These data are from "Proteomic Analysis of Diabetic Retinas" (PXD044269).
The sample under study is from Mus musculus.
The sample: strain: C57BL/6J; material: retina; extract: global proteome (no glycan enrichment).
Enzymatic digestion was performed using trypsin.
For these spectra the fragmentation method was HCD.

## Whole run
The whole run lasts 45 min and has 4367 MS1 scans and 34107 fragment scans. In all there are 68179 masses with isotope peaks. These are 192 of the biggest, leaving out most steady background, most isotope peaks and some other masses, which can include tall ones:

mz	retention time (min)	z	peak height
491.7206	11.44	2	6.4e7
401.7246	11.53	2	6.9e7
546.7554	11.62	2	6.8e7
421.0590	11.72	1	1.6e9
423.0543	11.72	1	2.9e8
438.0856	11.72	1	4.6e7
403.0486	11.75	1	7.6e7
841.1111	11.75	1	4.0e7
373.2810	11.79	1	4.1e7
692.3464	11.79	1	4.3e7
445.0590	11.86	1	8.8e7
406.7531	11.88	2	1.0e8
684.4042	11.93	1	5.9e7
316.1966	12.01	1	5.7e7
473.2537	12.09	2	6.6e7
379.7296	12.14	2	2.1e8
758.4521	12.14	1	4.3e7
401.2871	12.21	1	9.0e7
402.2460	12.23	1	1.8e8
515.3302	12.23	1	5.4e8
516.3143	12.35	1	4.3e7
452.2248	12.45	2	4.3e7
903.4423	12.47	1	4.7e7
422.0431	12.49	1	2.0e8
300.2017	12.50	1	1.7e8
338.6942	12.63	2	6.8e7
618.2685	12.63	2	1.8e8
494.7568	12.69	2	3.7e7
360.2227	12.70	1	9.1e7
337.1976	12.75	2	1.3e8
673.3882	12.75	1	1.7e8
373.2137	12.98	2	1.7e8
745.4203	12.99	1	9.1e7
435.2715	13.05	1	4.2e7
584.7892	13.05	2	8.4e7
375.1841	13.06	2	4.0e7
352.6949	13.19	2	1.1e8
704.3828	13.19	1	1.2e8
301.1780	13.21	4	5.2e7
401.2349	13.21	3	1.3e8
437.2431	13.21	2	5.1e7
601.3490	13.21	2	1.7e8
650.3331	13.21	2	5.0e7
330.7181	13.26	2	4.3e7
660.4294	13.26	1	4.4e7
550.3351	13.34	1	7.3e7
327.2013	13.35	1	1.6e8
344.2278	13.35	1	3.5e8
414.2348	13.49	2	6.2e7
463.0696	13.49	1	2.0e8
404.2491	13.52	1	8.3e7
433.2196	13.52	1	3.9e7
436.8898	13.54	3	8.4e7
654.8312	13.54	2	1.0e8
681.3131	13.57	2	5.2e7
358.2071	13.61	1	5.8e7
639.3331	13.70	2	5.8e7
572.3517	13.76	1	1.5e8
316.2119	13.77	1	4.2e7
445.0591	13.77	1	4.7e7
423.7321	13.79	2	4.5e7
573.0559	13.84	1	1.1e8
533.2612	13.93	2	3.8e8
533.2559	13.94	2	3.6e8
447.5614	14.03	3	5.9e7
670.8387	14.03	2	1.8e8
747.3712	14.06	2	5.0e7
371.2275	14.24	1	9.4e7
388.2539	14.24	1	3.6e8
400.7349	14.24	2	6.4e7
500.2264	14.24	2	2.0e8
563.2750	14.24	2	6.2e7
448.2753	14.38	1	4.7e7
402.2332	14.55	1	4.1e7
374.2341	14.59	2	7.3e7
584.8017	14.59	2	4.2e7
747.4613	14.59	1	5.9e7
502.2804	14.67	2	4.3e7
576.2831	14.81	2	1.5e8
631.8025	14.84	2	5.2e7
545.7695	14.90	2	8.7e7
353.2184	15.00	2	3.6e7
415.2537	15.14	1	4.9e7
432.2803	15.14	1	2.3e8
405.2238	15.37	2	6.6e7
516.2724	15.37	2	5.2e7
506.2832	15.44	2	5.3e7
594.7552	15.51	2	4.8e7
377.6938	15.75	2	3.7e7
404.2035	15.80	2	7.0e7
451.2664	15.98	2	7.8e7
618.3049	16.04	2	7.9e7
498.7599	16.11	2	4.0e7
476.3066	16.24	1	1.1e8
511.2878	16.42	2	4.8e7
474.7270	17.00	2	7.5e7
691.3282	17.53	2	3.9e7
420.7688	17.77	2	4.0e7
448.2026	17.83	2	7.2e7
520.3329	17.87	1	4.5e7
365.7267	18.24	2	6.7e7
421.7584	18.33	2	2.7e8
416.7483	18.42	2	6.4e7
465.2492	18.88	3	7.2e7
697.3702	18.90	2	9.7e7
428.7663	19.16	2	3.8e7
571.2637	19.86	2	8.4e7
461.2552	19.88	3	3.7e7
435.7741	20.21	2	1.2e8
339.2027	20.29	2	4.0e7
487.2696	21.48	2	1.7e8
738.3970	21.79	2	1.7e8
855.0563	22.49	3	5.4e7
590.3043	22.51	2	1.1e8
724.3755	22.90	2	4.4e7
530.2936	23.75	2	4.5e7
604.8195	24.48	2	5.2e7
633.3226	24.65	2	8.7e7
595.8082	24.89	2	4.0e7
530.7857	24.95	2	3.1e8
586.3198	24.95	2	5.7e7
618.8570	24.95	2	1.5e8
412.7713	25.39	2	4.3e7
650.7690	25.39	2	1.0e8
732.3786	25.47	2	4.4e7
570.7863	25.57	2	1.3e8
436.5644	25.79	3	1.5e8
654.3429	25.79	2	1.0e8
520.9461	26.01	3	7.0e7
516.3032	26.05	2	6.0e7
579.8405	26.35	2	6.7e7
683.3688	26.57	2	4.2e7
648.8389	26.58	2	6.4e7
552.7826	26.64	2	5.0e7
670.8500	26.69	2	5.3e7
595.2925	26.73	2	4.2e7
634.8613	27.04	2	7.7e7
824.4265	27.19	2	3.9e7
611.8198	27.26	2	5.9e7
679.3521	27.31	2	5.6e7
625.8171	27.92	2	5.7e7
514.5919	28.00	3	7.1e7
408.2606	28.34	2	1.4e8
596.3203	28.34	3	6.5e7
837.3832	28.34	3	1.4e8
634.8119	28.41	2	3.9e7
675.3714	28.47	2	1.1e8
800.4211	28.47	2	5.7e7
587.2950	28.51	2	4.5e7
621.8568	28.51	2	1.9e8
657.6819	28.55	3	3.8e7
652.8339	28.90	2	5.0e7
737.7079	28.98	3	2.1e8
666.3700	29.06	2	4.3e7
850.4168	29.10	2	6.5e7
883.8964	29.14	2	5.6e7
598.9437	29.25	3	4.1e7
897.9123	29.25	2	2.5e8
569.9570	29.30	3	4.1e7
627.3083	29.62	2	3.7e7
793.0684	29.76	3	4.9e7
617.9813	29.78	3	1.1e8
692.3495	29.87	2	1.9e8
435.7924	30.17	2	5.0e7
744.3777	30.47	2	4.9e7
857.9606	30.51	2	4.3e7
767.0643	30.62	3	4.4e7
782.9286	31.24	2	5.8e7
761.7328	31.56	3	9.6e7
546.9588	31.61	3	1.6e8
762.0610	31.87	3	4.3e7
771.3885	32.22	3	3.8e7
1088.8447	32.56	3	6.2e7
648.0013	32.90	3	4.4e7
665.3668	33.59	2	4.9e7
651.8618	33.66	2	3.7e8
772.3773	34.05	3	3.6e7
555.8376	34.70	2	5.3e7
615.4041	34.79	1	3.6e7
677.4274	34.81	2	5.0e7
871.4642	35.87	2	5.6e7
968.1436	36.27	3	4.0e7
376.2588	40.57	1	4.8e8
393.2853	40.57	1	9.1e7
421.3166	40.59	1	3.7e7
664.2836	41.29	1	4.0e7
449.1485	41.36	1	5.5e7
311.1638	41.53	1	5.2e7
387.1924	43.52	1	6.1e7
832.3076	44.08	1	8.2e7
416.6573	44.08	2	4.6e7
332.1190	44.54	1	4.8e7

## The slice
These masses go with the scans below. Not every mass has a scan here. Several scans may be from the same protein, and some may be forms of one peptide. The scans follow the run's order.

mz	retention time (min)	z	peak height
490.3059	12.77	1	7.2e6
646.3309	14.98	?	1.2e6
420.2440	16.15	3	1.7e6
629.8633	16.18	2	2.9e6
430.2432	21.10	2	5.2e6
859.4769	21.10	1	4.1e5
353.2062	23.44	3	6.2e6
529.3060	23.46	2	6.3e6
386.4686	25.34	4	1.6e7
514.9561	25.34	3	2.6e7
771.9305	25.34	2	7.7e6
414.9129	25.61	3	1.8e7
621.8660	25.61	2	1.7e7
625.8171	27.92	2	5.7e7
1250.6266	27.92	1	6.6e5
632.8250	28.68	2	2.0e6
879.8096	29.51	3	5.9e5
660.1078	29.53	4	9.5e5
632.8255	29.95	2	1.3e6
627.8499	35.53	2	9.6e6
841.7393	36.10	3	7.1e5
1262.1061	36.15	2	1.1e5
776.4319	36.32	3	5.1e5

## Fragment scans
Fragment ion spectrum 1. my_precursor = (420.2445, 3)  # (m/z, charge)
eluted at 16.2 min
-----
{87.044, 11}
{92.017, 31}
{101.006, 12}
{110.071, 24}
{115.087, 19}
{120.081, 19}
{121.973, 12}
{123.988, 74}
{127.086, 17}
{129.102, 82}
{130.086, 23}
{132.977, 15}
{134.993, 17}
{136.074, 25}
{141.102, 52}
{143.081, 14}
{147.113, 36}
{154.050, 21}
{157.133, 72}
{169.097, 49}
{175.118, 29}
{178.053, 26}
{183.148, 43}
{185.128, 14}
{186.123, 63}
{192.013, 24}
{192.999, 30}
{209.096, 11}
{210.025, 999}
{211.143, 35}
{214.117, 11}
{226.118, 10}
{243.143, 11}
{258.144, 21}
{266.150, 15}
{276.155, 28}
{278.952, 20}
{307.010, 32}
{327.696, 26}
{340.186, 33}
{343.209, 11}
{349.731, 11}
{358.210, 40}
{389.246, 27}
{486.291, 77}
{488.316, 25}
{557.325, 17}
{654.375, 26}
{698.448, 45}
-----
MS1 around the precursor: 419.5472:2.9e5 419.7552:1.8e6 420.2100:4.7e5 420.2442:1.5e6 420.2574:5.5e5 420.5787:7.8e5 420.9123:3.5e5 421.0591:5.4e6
Fragment assignments: {"y(1)": 147.113, "y(3)": 389.246, "y(4)": 488.316, "y(6)": 698.448, "y(6)++": 349.731, "b(2)": 214.117, "y(1)-H2O": 129.102, "y(1)-NH3": 130.086, "a(2)": 186.123}
Peptide: NVLSM[Oxidation]PIVNKK - probable

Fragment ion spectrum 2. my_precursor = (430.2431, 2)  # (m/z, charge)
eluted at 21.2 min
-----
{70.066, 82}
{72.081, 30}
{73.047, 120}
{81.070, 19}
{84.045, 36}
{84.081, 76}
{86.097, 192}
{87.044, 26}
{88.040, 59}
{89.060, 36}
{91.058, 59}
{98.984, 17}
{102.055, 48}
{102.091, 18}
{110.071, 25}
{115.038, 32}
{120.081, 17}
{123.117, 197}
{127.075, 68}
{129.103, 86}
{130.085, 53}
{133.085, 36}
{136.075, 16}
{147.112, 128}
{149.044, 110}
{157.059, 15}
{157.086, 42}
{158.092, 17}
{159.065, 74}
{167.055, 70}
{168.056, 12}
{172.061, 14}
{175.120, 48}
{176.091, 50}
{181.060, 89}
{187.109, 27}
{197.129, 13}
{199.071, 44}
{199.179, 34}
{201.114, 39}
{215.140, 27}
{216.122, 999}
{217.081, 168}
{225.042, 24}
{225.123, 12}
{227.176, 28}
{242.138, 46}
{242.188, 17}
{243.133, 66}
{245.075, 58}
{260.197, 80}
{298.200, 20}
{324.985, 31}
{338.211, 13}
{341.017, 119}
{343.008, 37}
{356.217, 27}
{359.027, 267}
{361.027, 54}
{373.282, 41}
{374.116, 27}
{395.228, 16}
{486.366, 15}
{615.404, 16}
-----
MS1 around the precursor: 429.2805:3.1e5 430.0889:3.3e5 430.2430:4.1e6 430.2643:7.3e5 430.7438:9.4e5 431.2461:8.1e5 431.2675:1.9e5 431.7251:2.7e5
Fragment assignments: {"y(1)": 147.112, "y(2)": 260.197, "y(3)": 373.282, "y(4)": 486.366, "y(5)": 615.404, "b(2)": 245.075, "b(3)": 374.116, "y(1)-H2O": 129.103, "y(1)-NH3": 130.085, "y(2)-H2O": 242.188, "a(1)": 88.040, "a(2)": 217.081, "E-H2O immonium": 84.045, "K-NH3 immonium": 84.081, "L/I immonium": 86.097, "E immonium": 102.055}
Peptide: DEEILLK - confident

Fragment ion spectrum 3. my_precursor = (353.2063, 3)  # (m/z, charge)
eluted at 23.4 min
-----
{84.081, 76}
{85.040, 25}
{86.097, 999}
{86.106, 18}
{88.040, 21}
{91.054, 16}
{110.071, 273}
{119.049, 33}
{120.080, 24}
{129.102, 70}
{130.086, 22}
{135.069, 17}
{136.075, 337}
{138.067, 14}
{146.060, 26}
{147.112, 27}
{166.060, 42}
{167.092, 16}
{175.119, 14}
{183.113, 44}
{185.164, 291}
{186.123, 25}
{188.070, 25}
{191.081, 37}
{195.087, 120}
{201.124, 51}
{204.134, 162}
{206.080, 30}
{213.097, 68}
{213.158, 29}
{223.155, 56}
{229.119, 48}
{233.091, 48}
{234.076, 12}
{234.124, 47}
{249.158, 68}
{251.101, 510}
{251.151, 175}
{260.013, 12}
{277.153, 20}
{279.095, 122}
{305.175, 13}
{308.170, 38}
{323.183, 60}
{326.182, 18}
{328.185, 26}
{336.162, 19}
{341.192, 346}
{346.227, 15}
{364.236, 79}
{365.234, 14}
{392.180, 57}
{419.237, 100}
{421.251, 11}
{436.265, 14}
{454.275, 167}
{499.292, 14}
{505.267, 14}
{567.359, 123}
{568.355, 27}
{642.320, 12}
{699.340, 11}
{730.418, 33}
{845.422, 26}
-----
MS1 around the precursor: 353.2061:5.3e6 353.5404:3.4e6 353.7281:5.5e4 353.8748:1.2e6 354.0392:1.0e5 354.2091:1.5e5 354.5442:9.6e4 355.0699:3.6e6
Fragment assignments: {"y(1)": 147.112, "y(2)": 204.134, "y(3)": 341.192, "y(4)": 454.275, "y(5)": 567.359, "y(6)": 730.418, "b(2)": 213.158, "b(3)": 328.185, "y(1)-H2O": 129.102, "y(1)-NH3": 130.086, "y(2)-H2O": 186.123, "y(3)-H2O": 323.183, "y(4)-H2O": 436.265, "a(2)": 185.164, "int HG-CO": 167.092, "int HG": 195.087, "int ID-CO": 201.124, "int LH-CO": 223.155, "int ID": 229.119, "int YI-CO": 249.158, "int DY-CO": 251.101, "int LH": 251.151, "int YI": 277.153, "int DY": 279.095, "int LHG": 308.170, "int IDY": 392.180, "int ILHG": 421.251, "int IDYI": 505.267, "K-NH3 immonium": 84.081, "L/I immonium": 86.097, "D immonium": 88.040, "H immonium": 110.071, "Y immonium": 136.075}
Peptide: VIDYILHGK - confident

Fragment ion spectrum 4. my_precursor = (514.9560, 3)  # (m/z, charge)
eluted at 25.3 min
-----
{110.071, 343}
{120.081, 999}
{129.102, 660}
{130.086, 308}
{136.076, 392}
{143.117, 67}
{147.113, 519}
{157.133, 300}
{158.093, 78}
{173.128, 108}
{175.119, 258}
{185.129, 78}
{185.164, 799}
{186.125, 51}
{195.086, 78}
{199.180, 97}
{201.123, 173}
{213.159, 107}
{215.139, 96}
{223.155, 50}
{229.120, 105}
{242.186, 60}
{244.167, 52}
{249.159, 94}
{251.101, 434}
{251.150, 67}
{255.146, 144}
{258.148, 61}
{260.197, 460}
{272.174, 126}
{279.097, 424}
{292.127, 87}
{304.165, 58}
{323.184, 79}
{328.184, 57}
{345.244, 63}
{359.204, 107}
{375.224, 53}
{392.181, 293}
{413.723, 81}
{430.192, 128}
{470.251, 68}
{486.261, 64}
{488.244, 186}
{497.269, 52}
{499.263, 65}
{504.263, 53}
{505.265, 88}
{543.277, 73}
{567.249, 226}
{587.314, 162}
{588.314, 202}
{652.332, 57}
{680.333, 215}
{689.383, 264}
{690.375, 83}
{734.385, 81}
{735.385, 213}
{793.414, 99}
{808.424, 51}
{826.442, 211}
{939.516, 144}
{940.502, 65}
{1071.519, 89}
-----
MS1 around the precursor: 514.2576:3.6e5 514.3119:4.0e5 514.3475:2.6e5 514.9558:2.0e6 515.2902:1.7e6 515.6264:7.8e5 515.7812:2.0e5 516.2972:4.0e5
Against scan 3, the neutral mass is about 485.25 Da heavier. The peaks in common include that scan's b(2), b(3) and y(1). Moved by the same mass: scan 3's y(2) to 689.383 (y(6) here), y(3) to 826.442 (y(7) here), y(4) to 939.516 (y(8) here).
Fragment assignments: {"y(1)": 147.113, "y(2)": 260.197, "y(3)": 375.224, "y(4)": 504.263, "y(6)": 689.383, "y(7)": 826.442, "y(7)++": 413.723, "y(8)": 939.516, "b(2)": 213.159, "b(3)": 328.184, "y(1)-H2O": 129.102, "y(1)-NH3": 130.086, "y(2)-H2O": 242.186, "y(4)-H2O": 486.261, "y(7)-H2O": 808.424, "a(2)": 185.164, "int HGK": 323.184, "int IDY": 392.181, "int GKED": 430.192, "int IDYI": 505.265, "H immonium": 110.071, "Y immonium": 136.076}
Peptide: VIDYILHGKEDIK - confident

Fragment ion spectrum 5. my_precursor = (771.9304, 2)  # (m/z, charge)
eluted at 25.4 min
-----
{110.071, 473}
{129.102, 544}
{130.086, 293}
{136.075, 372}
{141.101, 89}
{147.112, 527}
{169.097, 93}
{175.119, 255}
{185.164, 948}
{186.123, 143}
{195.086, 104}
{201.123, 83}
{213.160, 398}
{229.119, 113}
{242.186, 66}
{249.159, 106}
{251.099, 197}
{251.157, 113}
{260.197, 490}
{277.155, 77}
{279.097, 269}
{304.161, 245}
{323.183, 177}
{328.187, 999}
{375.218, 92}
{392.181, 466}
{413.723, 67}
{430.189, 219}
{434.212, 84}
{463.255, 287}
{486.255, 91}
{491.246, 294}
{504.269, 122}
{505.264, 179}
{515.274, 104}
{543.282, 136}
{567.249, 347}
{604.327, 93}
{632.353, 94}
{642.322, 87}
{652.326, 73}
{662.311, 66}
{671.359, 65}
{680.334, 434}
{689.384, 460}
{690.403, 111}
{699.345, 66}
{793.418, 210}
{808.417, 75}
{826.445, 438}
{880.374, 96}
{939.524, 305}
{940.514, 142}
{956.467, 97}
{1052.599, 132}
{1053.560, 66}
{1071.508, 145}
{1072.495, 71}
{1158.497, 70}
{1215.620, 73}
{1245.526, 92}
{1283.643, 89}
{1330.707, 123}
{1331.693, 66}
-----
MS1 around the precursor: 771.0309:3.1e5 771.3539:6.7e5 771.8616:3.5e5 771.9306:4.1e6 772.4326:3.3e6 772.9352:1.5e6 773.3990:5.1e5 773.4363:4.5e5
Same neutral mass as scan 4, in a different charge state and at about the same time. The peaks in common include scan 4's y(1), y(2), y(3), y(4), y(6), y(7), y(7)++ and y(8).
Fragment assignments: {"y(1)": 147.112, "y(2)": 260.197, "y(3)": 375.218, "y(4)": 504.269, "y(5)": 632.353, "y(6)": 689.384, "y(7)": 826.445, "y(7)++": 413.723, "y(8)": 939.524, "y(9)": 1052.599, "y(11)": 1330.707, "b(2)": 213.160, "b(3)": 328.187, "b(4)": 491.246, "b(5)": 604.327, "b(11)": 1283.643, "y(1)-H2O": 129.102, "y(1)-NH3": 130.086, "y(2)-H2O": 242.186, "y(4)-H2O": 486.255, "y(6)-H2O": 671.359, "y(7)-H2O": 808.417, "a(2)": 185.164, "a(4)": 463.255, "int GK": 186.123, "int HG": 195.086, "int ID-CO": 201.123, "int ID": 229.119, "int YI-CO": 249.159, "int YI": 277.155, "int DY": 279.097, "int HGK": 323.183, "int IDY": 392.181, "int GKED": 430.189, "int IDYI": 505.264, "H immonium": 110.071, "Y immonium": 136.075}
Peptide: VIDYILHGKEDIK - confident

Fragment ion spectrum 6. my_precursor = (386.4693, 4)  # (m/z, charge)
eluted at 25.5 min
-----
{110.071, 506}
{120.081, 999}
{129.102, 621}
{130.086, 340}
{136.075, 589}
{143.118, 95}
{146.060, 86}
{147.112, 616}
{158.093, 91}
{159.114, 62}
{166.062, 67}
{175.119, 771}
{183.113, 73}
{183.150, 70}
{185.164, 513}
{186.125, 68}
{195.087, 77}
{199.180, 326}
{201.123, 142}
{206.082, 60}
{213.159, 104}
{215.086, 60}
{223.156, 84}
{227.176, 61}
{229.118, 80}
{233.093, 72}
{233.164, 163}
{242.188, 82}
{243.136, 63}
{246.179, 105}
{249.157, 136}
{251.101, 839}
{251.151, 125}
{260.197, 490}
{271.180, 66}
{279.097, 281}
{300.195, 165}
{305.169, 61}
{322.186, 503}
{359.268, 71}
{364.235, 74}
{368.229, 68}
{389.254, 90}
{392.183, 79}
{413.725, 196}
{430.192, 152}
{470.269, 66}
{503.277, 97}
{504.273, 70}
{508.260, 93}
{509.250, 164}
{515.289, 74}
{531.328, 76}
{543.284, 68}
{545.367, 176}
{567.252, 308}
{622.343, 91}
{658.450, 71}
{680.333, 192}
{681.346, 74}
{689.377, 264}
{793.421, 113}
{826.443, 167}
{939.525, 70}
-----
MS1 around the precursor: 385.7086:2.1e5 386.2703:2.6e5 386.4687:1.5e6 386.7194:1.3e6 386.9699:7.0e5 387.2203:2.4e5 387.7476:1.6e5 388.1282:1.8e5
The same neutral mass as scan 5, at another charge and at about the same time. Recurring here: scan 5's b(2), y(1), y(2), y(4), y(6), y(7), y(7)++ and y(8).
Fragment assignments: {"y(1)": 147.112, "y(2)": 260.197, "y(4)": 504.273, "y(6)": 689.377, "y(7)": 826.443, "y(7)++": 413.725, "y(8)": 939.525, "y(8)++": 470.269, "b(2)": 213.159, "y(1)-H2O": 129.102, "y(1)-NH3": 130.086, "y(2)-H2O": 242.188, "a(2)": 185.164, "a(3)": 300.195, "int ILH": 364.235, "int IDY": 392.183, "int GKED": 430.192, "H immonium": 110.071, "Y immonium": 136.075}
Peptide: VIDYILHGKEDIK - confident

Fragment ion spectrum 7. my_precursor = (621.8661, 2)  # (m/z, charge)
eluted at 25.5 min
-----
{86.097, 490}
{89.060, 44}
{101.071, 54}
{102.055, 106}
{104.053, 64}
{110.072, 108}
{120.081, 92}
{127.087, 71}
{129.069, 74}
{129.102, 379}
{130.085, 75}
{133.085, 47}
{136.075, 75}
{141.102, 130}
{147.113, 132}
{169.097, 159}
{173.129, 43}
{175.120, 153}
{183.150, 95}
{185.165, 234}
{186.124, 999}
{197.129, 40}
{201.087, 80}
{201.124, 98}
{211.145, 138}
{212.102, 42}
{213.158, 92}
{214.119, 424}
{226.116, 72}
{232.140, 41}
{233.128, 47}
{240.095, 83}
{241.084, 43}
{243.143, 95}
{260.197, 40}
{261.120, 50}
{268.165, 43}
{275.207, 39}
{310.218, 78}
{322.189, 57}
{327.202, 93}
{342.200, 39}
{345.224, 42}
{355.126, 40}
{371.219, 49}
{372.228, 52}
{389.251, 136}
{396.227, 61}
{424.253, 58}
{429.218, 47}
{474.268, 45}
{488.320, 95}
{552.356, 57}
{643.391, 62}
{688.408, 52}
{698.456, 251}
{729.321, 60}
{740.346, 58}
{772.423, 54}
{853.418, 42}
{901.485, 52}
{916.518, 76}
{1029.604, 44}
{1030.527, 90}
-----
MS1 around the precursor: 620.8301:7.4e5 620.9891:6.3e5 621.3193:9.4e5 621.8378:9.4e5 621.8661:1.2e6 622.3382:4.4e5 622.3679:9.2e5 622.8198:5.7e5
Against scan 1, the neutral mass is about 15.99 Da lighter. Shared peaks include scan 1's b(2), y(1), y(3), y(4) and y(6).
Fragment assignments: {"y(1)": 147.113, "y(2)": 275.207, "y(3)": 389.251, "y(4)": 488.320, "y(6)": 698.456, "y(9)": 1029.604, "b(2)": 214.119, "b(3)": 327.202, "y(1)-H2O": 129.102, "y(1)-NH3": 130.085, "y(3)-NH3": 372.228, "b(4)-H2O": 396.227, "a(2)": 186.124, "int LS-CO": 173.129, "int PI-CO": 183.150, "int VL-CO": 185.165, "int LS": 201.124, "int PI": 211.145, "int VL": 213.158, "int NK": 243.143, "int PIVN": 424.253, "int LSMP": 429.218, "L/I immonium": 86.097, "M immonium": 104.053}
Peptide: NVLSMPIVNKK - confident

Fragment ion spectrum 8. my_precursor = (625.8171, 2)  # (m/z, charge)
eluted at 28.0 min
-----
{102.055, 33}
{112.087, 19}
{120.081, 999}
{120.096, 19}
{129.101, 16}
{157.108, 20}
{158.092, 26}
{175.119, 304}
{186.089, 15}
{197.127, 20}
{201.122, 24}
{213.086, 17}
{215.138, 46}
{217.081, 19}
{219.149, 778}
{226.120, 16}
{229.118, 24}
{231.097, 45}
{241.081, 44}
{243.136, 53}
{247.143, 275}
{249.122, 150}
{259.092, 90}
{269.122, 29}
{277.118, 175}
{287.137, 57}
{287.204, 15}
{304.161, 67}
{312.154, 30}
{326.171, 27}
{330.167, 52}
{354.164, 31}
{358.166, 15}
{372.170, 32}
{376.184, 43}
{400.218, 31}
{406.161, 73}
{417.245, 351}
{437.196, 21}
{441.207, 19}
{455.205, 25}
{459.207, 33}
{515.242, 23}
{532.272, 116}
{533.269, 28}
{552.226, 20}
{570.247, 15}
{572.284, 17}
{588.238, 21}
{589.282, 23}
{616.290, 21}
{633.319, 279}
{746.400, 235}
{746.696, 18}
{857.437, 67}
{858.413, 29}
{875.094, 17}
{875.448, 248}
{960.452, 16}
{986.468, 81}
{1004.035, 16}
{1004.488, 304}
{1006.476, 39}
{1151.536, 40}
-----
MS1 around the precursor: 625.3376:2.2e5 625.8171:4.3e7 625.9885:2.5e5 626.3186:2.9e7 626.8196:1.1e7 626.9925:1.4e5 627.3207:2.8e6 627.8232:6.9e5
Fragment assignments: {"y(1)": 175.119, "y(2)": 304.161, "y(3)": 417.245, "y(4)": 532.272, "y(5)": 633.319, "y(6)": 746.400, "y(7)": 875.448, "y(8)": 1004.488, "b(2)": 247.143, "b(3)": 376.184, "y(1)-H2O": 157.108, "y(1)-NH3": 158.092, "y(2)-NH3": 287.137, "y(3)-NH3": 400.218, "y(4)-NH3": 515.242, "y(5)-NH3": 616.290, "y(7)-H2O": 857.437, "y(7)-NH3": 858.413, "y(8)-H2O": 986.468, "a(2)": 219.149, "int LT-H2O": 197.127, "int DI-CO": 201.122, "int LT": 215.138, "int TD": 217.081, "int DI": 229.118, "int EE-CO": 231.097, "int EE-H2O": 241.081, "int EL": 243.136, "int FE-CO": 249.122, "int EE": 259.092, "int FE": 277.118, "int LTD-H2O": 312.154, "int LTD": 330.167, "int FEE": 406.161, "int ELTD": 459.207, "E immonium": 102.055, "R-NH3 immonium": 112.087, "F immonium": 120.081}
Peptide: VFEELTDIER - confident

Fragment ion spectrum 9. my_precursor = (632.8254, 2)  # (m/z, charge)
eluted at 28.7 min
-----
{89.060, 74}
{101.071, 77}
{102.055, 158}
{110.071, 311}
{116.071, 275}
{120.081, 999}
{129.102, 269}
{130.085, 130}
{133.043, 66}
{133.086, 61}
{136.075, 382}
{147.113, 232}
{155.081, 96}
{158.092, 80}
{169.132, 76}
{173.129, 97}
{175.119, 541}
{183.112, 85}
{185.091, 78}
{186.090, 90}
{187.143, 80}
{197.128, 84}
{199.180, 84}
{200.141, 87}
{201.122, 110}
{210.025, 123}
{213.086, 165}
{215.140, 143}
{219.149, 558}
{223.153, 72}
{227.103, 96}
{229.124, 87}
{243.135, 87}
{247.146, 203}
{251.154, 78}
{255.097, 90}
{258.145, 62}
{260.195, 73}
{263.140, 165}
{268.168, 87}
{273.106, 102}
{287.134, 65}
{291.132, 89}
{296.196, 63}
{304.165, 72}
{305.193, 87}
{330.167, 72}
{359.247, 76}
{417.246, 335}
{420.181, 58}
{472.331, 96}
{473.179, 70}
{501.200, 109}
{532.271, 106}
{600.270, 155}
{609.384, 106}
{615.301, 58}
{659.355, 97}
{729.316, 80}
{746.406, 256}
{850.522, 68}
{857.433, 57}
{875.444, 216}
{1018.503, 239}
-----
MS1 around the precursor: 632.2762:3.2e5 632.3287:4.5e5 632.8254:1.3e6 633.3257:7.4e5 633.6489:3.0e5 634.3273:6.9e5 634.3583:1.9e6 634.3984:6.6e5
Compared with scan 8, this peptide measures about 14.02 Da heavier. The peaks in common include that scan's b(2), y(1), y(2), y(3), y(4), y(6) and y(7). Shifted by that mass: that scan's y(8) to 1018.503.
Fragment assignments: {"y(1)": 175.119, "y(2)": 304.165, "y(3)": 417.246, "y(4)": 532.271, "y(6)": 746.406, "y(7)": 875.444, "y(8)": 1018.503, "b(2)": 247.146, "y(1)-NH3": 158.092, "y(2)-NH3": 287.134, "y(5)-H2O": 615.301, "y(7)-H2O": 857.433, "a(2)": 219.149, "int LT-CO": 187.143, "int LT-H2O": 197.128, "int LT": 215.140, "int EL": 243.135, "int E[Methyl]E-H2O": 255.097, "int FE[Methyl]-CO": 263.140, "int E[Methyl]E": 273.106, "int FE[Methyl]": 291.132, "int LTD": 330.167, "E immonium": 102.055, "F immonium": 120.081}
Peptide: VFE[Methyl]ELTDIER - probable

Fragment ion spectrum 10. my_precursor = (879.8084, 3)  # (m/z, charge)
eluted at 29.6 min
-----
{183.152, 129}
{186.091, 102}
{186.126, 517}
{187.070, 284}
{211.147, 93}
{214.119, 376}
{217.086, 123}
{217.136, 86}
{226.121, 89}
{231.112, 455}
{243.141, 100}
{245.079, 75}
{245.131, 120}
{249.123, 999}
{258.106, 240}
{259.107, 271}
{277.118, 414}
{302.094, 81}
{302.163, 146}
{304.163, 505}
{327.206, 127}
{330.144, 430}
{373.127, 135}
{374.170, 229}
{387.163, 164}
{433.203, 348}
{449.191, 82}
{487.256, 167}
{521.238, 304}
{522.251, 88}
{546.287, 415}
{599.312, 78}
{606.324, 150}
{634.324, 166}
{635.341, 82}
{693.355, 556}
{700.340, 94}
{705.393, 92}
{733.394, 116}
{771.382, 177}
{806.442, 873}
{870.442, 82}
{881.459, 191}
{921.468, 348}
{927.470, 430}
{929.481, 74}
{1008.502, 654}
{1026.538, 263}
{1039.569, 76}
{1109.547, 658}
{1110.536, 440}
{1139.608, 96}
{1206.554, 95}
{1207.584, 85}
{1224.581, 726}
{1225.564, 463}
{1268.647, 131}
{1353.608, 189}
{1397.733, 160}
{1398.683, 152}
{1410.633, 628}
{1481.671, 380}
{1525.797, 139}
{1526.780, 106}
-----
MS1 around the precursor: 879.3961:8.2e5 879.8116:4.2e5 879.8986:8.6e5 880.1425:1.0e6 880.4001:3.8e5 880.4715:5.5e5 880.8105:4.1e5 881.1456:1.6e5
Fragment assignments: {"y(5)": 700.340, "y(6)": 771.382, "y(7)": 870.442, "y(8)": 927.470, "y(9)": 1026.538, "y(10)": 1139.608, "y(11)": 1268.647, "y(12)": 1397.733, "y(13)": 1525.797, "b(2)": 214.119, "b(3)": 327.206, "b(14)++": 806.442, "a(2)": 186.126}
Peptide: NVLSM[Oxidation]PIVNKKEEIVGVATFYNR - confident

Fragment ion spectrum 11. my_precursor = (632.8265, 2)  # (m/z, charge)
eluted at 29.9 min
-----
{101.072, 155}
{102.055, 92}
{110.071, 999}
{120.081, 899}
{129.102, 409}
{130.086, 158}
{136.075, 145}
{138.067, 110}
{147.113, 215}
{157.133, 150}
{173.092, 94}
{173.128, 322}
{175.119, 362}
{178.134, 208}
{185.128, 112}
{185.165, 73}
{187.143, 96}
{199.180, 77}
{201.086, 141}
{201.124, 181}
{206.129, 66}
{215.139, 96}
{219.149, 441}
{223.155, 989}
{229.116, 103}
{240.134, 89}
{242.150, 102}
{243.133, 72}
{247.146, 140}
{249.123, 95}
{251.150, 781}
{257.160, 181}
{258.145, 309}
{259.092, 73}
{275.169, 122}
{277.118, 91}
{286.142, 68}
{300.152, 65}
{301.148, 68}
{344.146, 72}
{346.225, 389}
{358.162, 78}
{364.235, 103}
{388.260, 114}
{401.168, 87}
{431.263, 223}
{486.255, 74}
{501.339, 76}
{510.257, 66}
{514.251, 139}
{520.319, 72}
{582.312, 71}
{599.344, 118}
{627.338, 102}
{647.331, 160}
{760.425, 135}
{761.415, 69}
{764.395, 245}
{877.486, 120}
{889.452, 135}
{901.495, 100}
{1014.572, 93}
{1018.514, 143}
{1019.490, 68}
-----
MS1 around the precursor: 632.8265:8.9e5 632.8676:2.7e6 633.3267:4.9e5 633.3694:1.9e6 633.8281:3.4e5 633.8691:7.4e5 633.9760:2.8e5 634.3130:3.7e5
The same precursor as scan 9. A modification may sit on another residue here, which would move the fragments between the two sites. Recurring here: scan 9's b(2), y(1) and y(8).
Fragment assignments: {"y(1)": 175.119, "y(3)": 431.263, "y(5)": 647.331, "y(6)": 760.425, "y(7)": 889.452, "y(8)": 1018.514, "b(2)": 247.146, "y(2)-NH3": 301.148, "a(2)": 219.149, "E immonium": 102.055, "F immonium": 120.081}
Peptide: VFEELTDIE[Methyl]R - likely

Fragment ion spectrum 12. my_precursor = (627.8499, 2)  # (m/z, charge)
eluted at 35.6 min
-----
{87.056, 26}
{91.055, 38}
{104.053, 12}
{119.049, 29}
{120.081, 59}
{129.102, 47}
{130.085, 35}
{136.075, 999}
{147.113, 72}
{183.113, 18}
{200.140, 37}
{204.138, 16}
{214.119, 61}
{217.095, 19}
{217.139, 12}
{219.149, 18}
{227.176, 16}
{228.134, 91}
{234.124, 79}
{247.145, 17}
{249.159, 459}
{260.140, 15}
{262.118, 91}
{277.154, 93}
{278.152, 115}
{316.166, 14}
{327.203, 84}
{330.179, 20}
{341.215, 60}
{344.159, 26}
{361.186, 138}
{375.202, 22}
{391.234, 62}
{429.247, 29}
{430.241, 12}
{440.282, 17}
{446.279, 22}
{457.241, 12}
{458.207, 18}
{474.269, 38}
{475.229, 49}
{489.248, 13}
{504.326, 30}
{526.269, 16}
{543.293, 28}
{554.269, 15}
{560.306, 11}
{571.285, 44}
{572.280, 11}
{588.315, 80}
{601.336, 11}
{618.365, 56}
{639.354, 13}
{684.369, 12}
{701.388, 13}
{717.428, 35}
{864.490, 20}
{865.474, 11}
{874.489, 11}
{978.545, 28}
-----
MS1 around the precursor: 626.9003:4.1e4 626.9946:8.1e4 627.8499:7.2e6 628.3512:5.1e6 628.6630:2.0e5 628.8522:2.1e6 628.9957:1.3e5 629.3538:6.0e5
Fragment assignments: {"y(1)": 147.113, "y(2)": 278.152, "y(3)": 391.234, "y(4)": 504.326, "y(5)": 618.365, "y(6)": 717.428, "y(7)": 864.490, "y(8)": 978.545, "b(2)": 277.154, "y(1)-H2O": 129.102, "y(1)-NH3": 130.085, "y(2)-H2O": 260.140, "y(5)-NH3": 601.336, "a(2)": 249.159, "int LN-CO": 200.140, "int VN": 214.119, "int FV-CO": 219.149, "int LI": 227.176, "int LN": 228.134, "int NF-CO": 234.124, "int FV": 247.145, "int NF": 262.118, "int VNL": 327.203, "int NLI": 341.215, "int NFV": 361.186, "int LNF": 375.202, "int LNFV": 474.269, "int NFVN": 475.229, "N immonium": 87.056, "M immonium": 104.053, "F immonium": 120.081, "Y immonium": 136.075}
Peptide: YLNFVNLIMK - confident

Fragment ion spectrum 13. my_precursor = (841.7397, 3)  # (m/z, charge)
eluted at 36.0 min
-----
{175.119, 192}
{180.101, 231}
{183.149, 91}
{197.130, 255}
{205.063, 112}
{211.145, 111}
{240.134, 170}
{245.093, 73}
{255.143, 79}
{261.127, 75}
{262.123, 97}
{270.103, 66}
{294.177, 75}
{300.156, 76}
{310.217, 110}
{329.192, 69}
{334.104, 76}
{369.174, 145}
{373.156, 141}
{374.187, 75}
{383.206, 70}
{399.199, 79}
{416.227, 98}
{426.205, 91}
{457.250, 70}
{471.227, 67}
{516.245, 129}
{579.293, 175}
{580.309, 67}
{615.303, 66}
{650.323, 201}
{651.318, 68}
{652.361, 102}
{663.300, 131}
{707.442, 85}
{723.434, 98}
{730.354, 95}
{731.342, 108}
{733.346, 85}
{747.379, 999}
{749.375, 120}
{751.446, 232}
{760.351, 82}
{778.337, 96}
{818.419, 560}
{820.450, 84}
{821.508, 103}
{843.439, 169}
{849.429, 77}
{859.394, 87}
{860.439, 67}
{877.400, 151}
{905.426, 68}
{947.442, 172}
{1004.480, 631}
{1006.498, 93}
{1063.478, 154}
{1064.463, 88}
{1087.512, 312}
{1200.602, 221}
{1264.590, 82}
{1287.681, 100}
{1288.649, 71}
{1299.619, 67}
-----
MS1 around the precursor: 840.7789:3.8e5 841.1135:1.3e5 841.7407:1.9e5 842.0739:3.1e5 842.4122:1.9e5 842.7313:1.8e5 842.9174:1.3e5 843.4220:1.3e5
Fragment assignments: {"y(1)": 175.119, "y(3)": 329.192, "y(4)": 416.227, "y(5)": 579.293, "y(6)": 650.323, "y(7)": 747.379, "y(7)++": 374.187, "y(8)": 818.419, "y(9)": 947.442, "y(10)": 1004.480, "y(12)": 1264.590, "b(2)": 240.134, "b(3)": 369.174, "b(4)": 516.245, "b(6)": 778.337, "b(7)": 877.400, "b(8)": 1063.478, "y(2)-NH3": 255.143, "y(4)-NH3": 399.199, "y(7)-NH3": 730.354, "y(11)-CH4SO": 1087.512, "y(12)-CH4SO": 1200.602, "b(7)-H2O": 859.394, "int M[Oxidation]G": 205.063, "int LM[Oxidation]": 261.127, "int M[Oxidation]GE": 334.104, "int VWP": 383.206}
Peptide: [Gln->pyro-Glu]-QKEFFDVWPVLM[Oxidation]GEAPAYSGPR - confident

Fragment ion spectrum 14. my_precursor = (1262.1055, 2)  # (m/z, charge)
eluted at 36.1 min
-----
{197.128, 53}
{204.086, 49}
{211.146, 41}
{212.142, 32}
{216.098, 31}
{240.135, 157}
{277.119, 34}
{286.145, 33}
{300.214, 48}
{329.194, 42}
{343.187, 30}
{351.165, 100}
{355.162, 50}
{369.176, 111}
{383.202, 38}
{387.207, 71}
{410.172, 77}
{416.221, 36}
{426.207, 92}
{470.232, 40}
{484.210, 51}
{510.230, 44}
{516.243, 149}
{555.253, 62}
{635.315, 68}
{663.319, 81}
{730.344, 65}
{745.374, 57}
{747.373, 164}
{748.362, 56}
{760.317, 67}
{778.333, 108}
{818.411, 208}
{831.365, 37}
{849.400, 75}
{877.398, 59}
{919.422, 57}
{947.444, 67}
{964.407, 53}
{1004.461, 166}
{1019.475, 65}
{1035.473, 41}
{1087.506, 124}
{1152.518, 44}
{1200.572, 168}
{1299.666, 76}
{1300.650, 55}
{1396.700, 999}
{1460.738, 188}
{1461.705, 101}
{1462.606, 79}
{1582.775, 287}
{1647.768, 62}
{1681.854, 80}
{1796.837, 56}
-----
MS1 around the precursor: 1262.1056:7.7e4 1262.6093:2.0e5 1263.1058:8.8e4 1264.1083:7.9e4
The same neutral mass as scan 13, in a different charge state and at about the same time. The peaks in common include scan 13's b(6), b(7), y(3), y(4), y(7), y(8), y(9) and y(10).
Fragment assignments: {"y(3)": 329.194, "y(4)": 416.221, "y(7)": 747.373, "y(8)": 818.411, "y(9)": 947.444, "y(10)": 1004.461, "y(14)": 1460.738, "b(2)": 240.135, "b(3)": 369.176, "b(4)": 516.243, "b(5)": 663.319, "b(6)": 778.333, "b(7)": 877.398, "y(7)-NH3": 730.344, "y(11)-CH4SO": 1087.506, "y(13)-CH4SO": 1299.666, "y(16)-CH4SO": 1681.854, "b(3)-H2O": 351.165, "b(6)-H2O": 760.317, "a(2)": 212.142, "a(5)": 635.315, "int GEAP": 355.162, "int FFD": 410.172}
Peptide: [Gln->pyro-Glu]-QKEFFDVWPVLM[Oxidation]GEAPAYSGPR - confident

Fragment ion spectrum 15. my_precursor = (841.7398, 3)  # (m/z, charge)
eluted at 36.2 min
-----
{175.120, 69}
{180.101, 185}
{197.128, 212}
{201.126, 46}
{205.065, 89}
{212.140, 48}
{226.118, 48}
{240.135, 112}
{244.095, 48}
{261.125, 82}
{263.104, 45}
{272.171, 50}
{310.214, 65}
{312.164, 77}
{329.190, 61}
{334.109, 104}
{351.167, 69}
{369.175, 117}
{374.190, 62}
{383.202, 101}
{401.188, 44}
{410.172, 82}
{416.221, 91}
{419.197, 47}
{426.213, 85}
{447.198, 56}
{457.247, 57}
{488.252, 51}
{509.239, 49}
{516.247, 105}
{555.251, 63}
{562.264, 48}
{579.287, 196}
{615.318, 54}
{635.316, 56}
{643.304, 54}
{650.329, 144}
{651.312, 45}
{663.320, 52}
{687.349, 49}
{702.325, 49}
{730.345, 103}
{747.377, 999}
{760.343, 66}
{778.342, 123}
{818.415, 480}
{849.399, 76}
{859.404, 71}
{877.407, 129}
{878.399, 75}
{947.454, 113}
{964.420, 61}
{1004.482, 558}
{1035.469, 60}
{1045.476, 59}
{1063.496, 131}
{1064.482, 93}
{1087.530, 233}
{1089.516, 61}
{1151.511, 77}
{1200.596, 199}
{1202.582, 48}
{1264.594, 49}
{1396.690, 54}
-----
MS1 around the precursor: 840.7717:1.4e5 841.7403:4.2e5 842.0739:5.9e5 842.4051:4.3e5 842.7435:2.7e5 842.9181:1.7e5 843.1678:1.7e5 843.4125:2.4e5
The same precursor as scan 13 and at about the same time. The peaks in common include scan 13's y(5), y(6), y(7), y(7)++, y(8), y(9), y(10) and y(12).
Fragment assignments: {"y(1)": 175.120, "y(2)": 272.171, "y(3)": 329.190, "y(4)": 416.221, "y(5)": 579.287, "y(6)": 650.329, "y(7)": 747.377, "y(7)++": 374.190, "y(8)": 818.415, "y(9)": 947.454, "y(10)": 1004.482, "y(11)": 1151.511, "y(12)": 1264.594, "b(2)": 240.135, "b(3)": 369.175, "b(4)": 516.247, "b(5)": 663.320, "b(6)": 778.342, "b(7)": 877.407, "b(8)": 1063.496, "y(3)-NH3": 312.164, "y(5)-NH3": 562.264, "y(7)-NH3": 730.345, "y(12)-CH4SO": 1200.596, "b(3)-H2O": 351.167, "b(6)-H2O": 760.343, "b(7)-H2O": 859.404, "b(8)-H2O": 1045.476, "b(19)-NH3++": 1089.516, "a(2)": 212.140, "a(4)": 488.252, "a(5)": 635.316, "int PV": 197.128, "int M[Oxidation]G": 205.065, "int LM[Oxidation]": 261.125, "int FD": 263.104, "int PVL": 310.214, "int M[Oxidation]GE": 334.109, "int FFD": 410.172, "int PVLM[Oxidation]": 457.247, "int FFDV": 509.239}
Peptide: [Gln->pyro-Glu]-QKEFFDVWPVLM[Oxidation]GEAPAYSGPR - confident

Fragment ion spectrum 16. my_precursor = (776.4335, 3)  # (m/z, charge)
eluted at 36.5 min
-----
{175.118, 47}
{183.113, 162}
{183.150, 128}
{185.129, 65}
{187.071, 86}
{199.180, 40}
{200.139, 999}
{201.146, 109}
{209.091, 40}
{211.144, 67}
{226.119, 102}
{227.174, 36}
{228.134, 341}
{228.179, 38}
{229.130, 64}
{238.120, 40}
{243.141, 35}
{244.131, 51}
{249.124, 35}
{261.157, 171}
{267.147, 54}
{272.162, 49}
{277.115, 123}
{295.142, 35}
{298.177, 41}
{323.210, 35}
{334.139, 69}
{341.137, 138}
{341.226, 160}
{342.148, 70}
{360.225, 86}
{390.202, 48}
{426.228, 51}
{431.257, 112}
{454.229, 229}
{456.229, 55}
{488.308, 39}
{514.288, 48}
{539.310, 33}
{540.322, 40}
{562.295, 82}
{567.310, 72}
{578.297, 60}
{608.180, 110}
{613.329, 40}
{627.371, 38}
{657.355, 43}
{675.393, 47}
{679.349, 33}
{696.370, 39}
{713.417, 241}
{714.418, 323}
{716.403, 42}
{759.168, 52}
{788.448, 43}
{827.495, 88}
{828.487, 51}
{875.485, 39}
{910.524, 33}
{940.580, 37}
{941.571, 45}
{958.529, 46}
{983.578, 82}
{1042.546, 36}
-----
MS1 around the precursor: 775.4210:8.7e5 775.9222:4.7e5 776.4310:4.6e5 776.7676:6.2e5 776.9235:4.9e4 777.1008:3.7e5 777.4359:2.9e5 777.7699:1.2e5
Fragment assignments: {"y(2)": 261.157, "y(3)": 360.225, "y(4)": 431.257, "y(5)": 562.295, "y(6)": 675.393, "y(18)++": 958.529, "b(2)": 228.134, "y(2)-NH3": 244.131, "b(3)-H2O": 323.210, "a(2)": 200.139, "int LAS": 272.162, "int SPI": 298.177}
Peptide: NILASPIM[Oxidation]NGKDVVAIIMAVNK - likely or NILSTPIMNGKDVVAVIMAVNK - unlikely or NILASPIMNGKDVVAIIM[Oxidation]AVNK - unlikely

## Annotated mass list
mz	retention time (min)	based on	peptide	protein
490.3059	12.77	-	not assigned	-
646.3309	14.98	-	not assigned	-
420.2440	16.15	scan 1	NVLSM[Oxidation]PIVNKK	Pde6a (or a close relative)
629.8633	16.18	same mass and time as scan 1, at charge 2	NVLSM[Oxidation]PIVNKK	Pde6a (or a close relative)
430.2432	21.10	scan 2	DEEILLK	Pde6a
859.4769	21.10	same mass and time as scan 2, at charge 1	DEEILLK	Pde6a
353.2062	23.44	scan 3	VIDYILHGK	Pde6a (or a close relative)
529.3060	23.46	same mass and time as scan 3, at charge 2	VIDYILHGK	Pde6a (or a close relative)
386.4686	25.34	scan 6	VIDYILHGKEDIK	Pde6a (or a close relative)
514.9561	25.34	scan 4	VIDYILHGKEDIK	Pde6a (or a close relative)
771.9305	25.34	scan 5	VIDYILHGKEDIK	Pde6a (or a close relative)
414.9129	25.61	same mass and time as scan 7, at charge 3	NVLSMPIVNKK	Pde6a (or a close relative)
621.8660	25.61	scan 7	NVLSMPIVNKK	Pde6a (or a close relative)
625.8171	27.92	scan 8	VFEELTDIER	Pde6a (or a close relative)
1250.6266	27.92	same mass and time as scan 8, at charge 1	VFEELTDIER	Pde6a (or a close relative)
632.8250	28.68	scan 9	VFE[Methyl]ELTDIER	Pde6a (or a close relative)
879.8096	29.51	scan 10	NVLSM[Oxidation]PIVNKKEEIVGVATFYNR	Pde6a (or a close relative)
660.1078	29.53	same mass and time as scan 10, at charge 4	NVLSM[Oxidation]PIVNKKEEIVGVATFYNR	Pde6a (or a close relative)
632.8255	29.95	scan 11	VFEELTDIE[Methyl]R (uncertain)	Pde6a (or a close relative), if the peptide is right
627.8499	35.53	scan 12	YLNFVNLIMK	Pde6a
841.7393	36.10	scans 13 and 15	[Gln->pyro-Glu]-QKEFFDVWPVLM[Oxidation]GEAPAYSGPR	Pde6a
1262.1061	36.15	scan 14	[Gln->pyro-Glu]-QKEFFDVWPVLM[Oxidation]GEAPAYSGPR	Pde6a
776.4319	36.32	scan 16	NILASPIM[Oxidation]NGKDVVAIIMAVNK (uncertain)	Pde6a, if the peptide is right

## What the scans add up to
- Scans 1, 2, 3, 4, 5, 6, 7, 8, 9, 10, 12, 13, 14 and 15: 8 peptides of Rod cGMP-specific 3',5'-cyclic phosphodiesterase subunit alpha (Pde6a, P27664). These scans cover residues 207-223, 248-257, 285-306, 318-330 and 384-406 of its 859 residues. 5 of the peptides could also come from a close relative. Scans 11 and 16 may belong here too.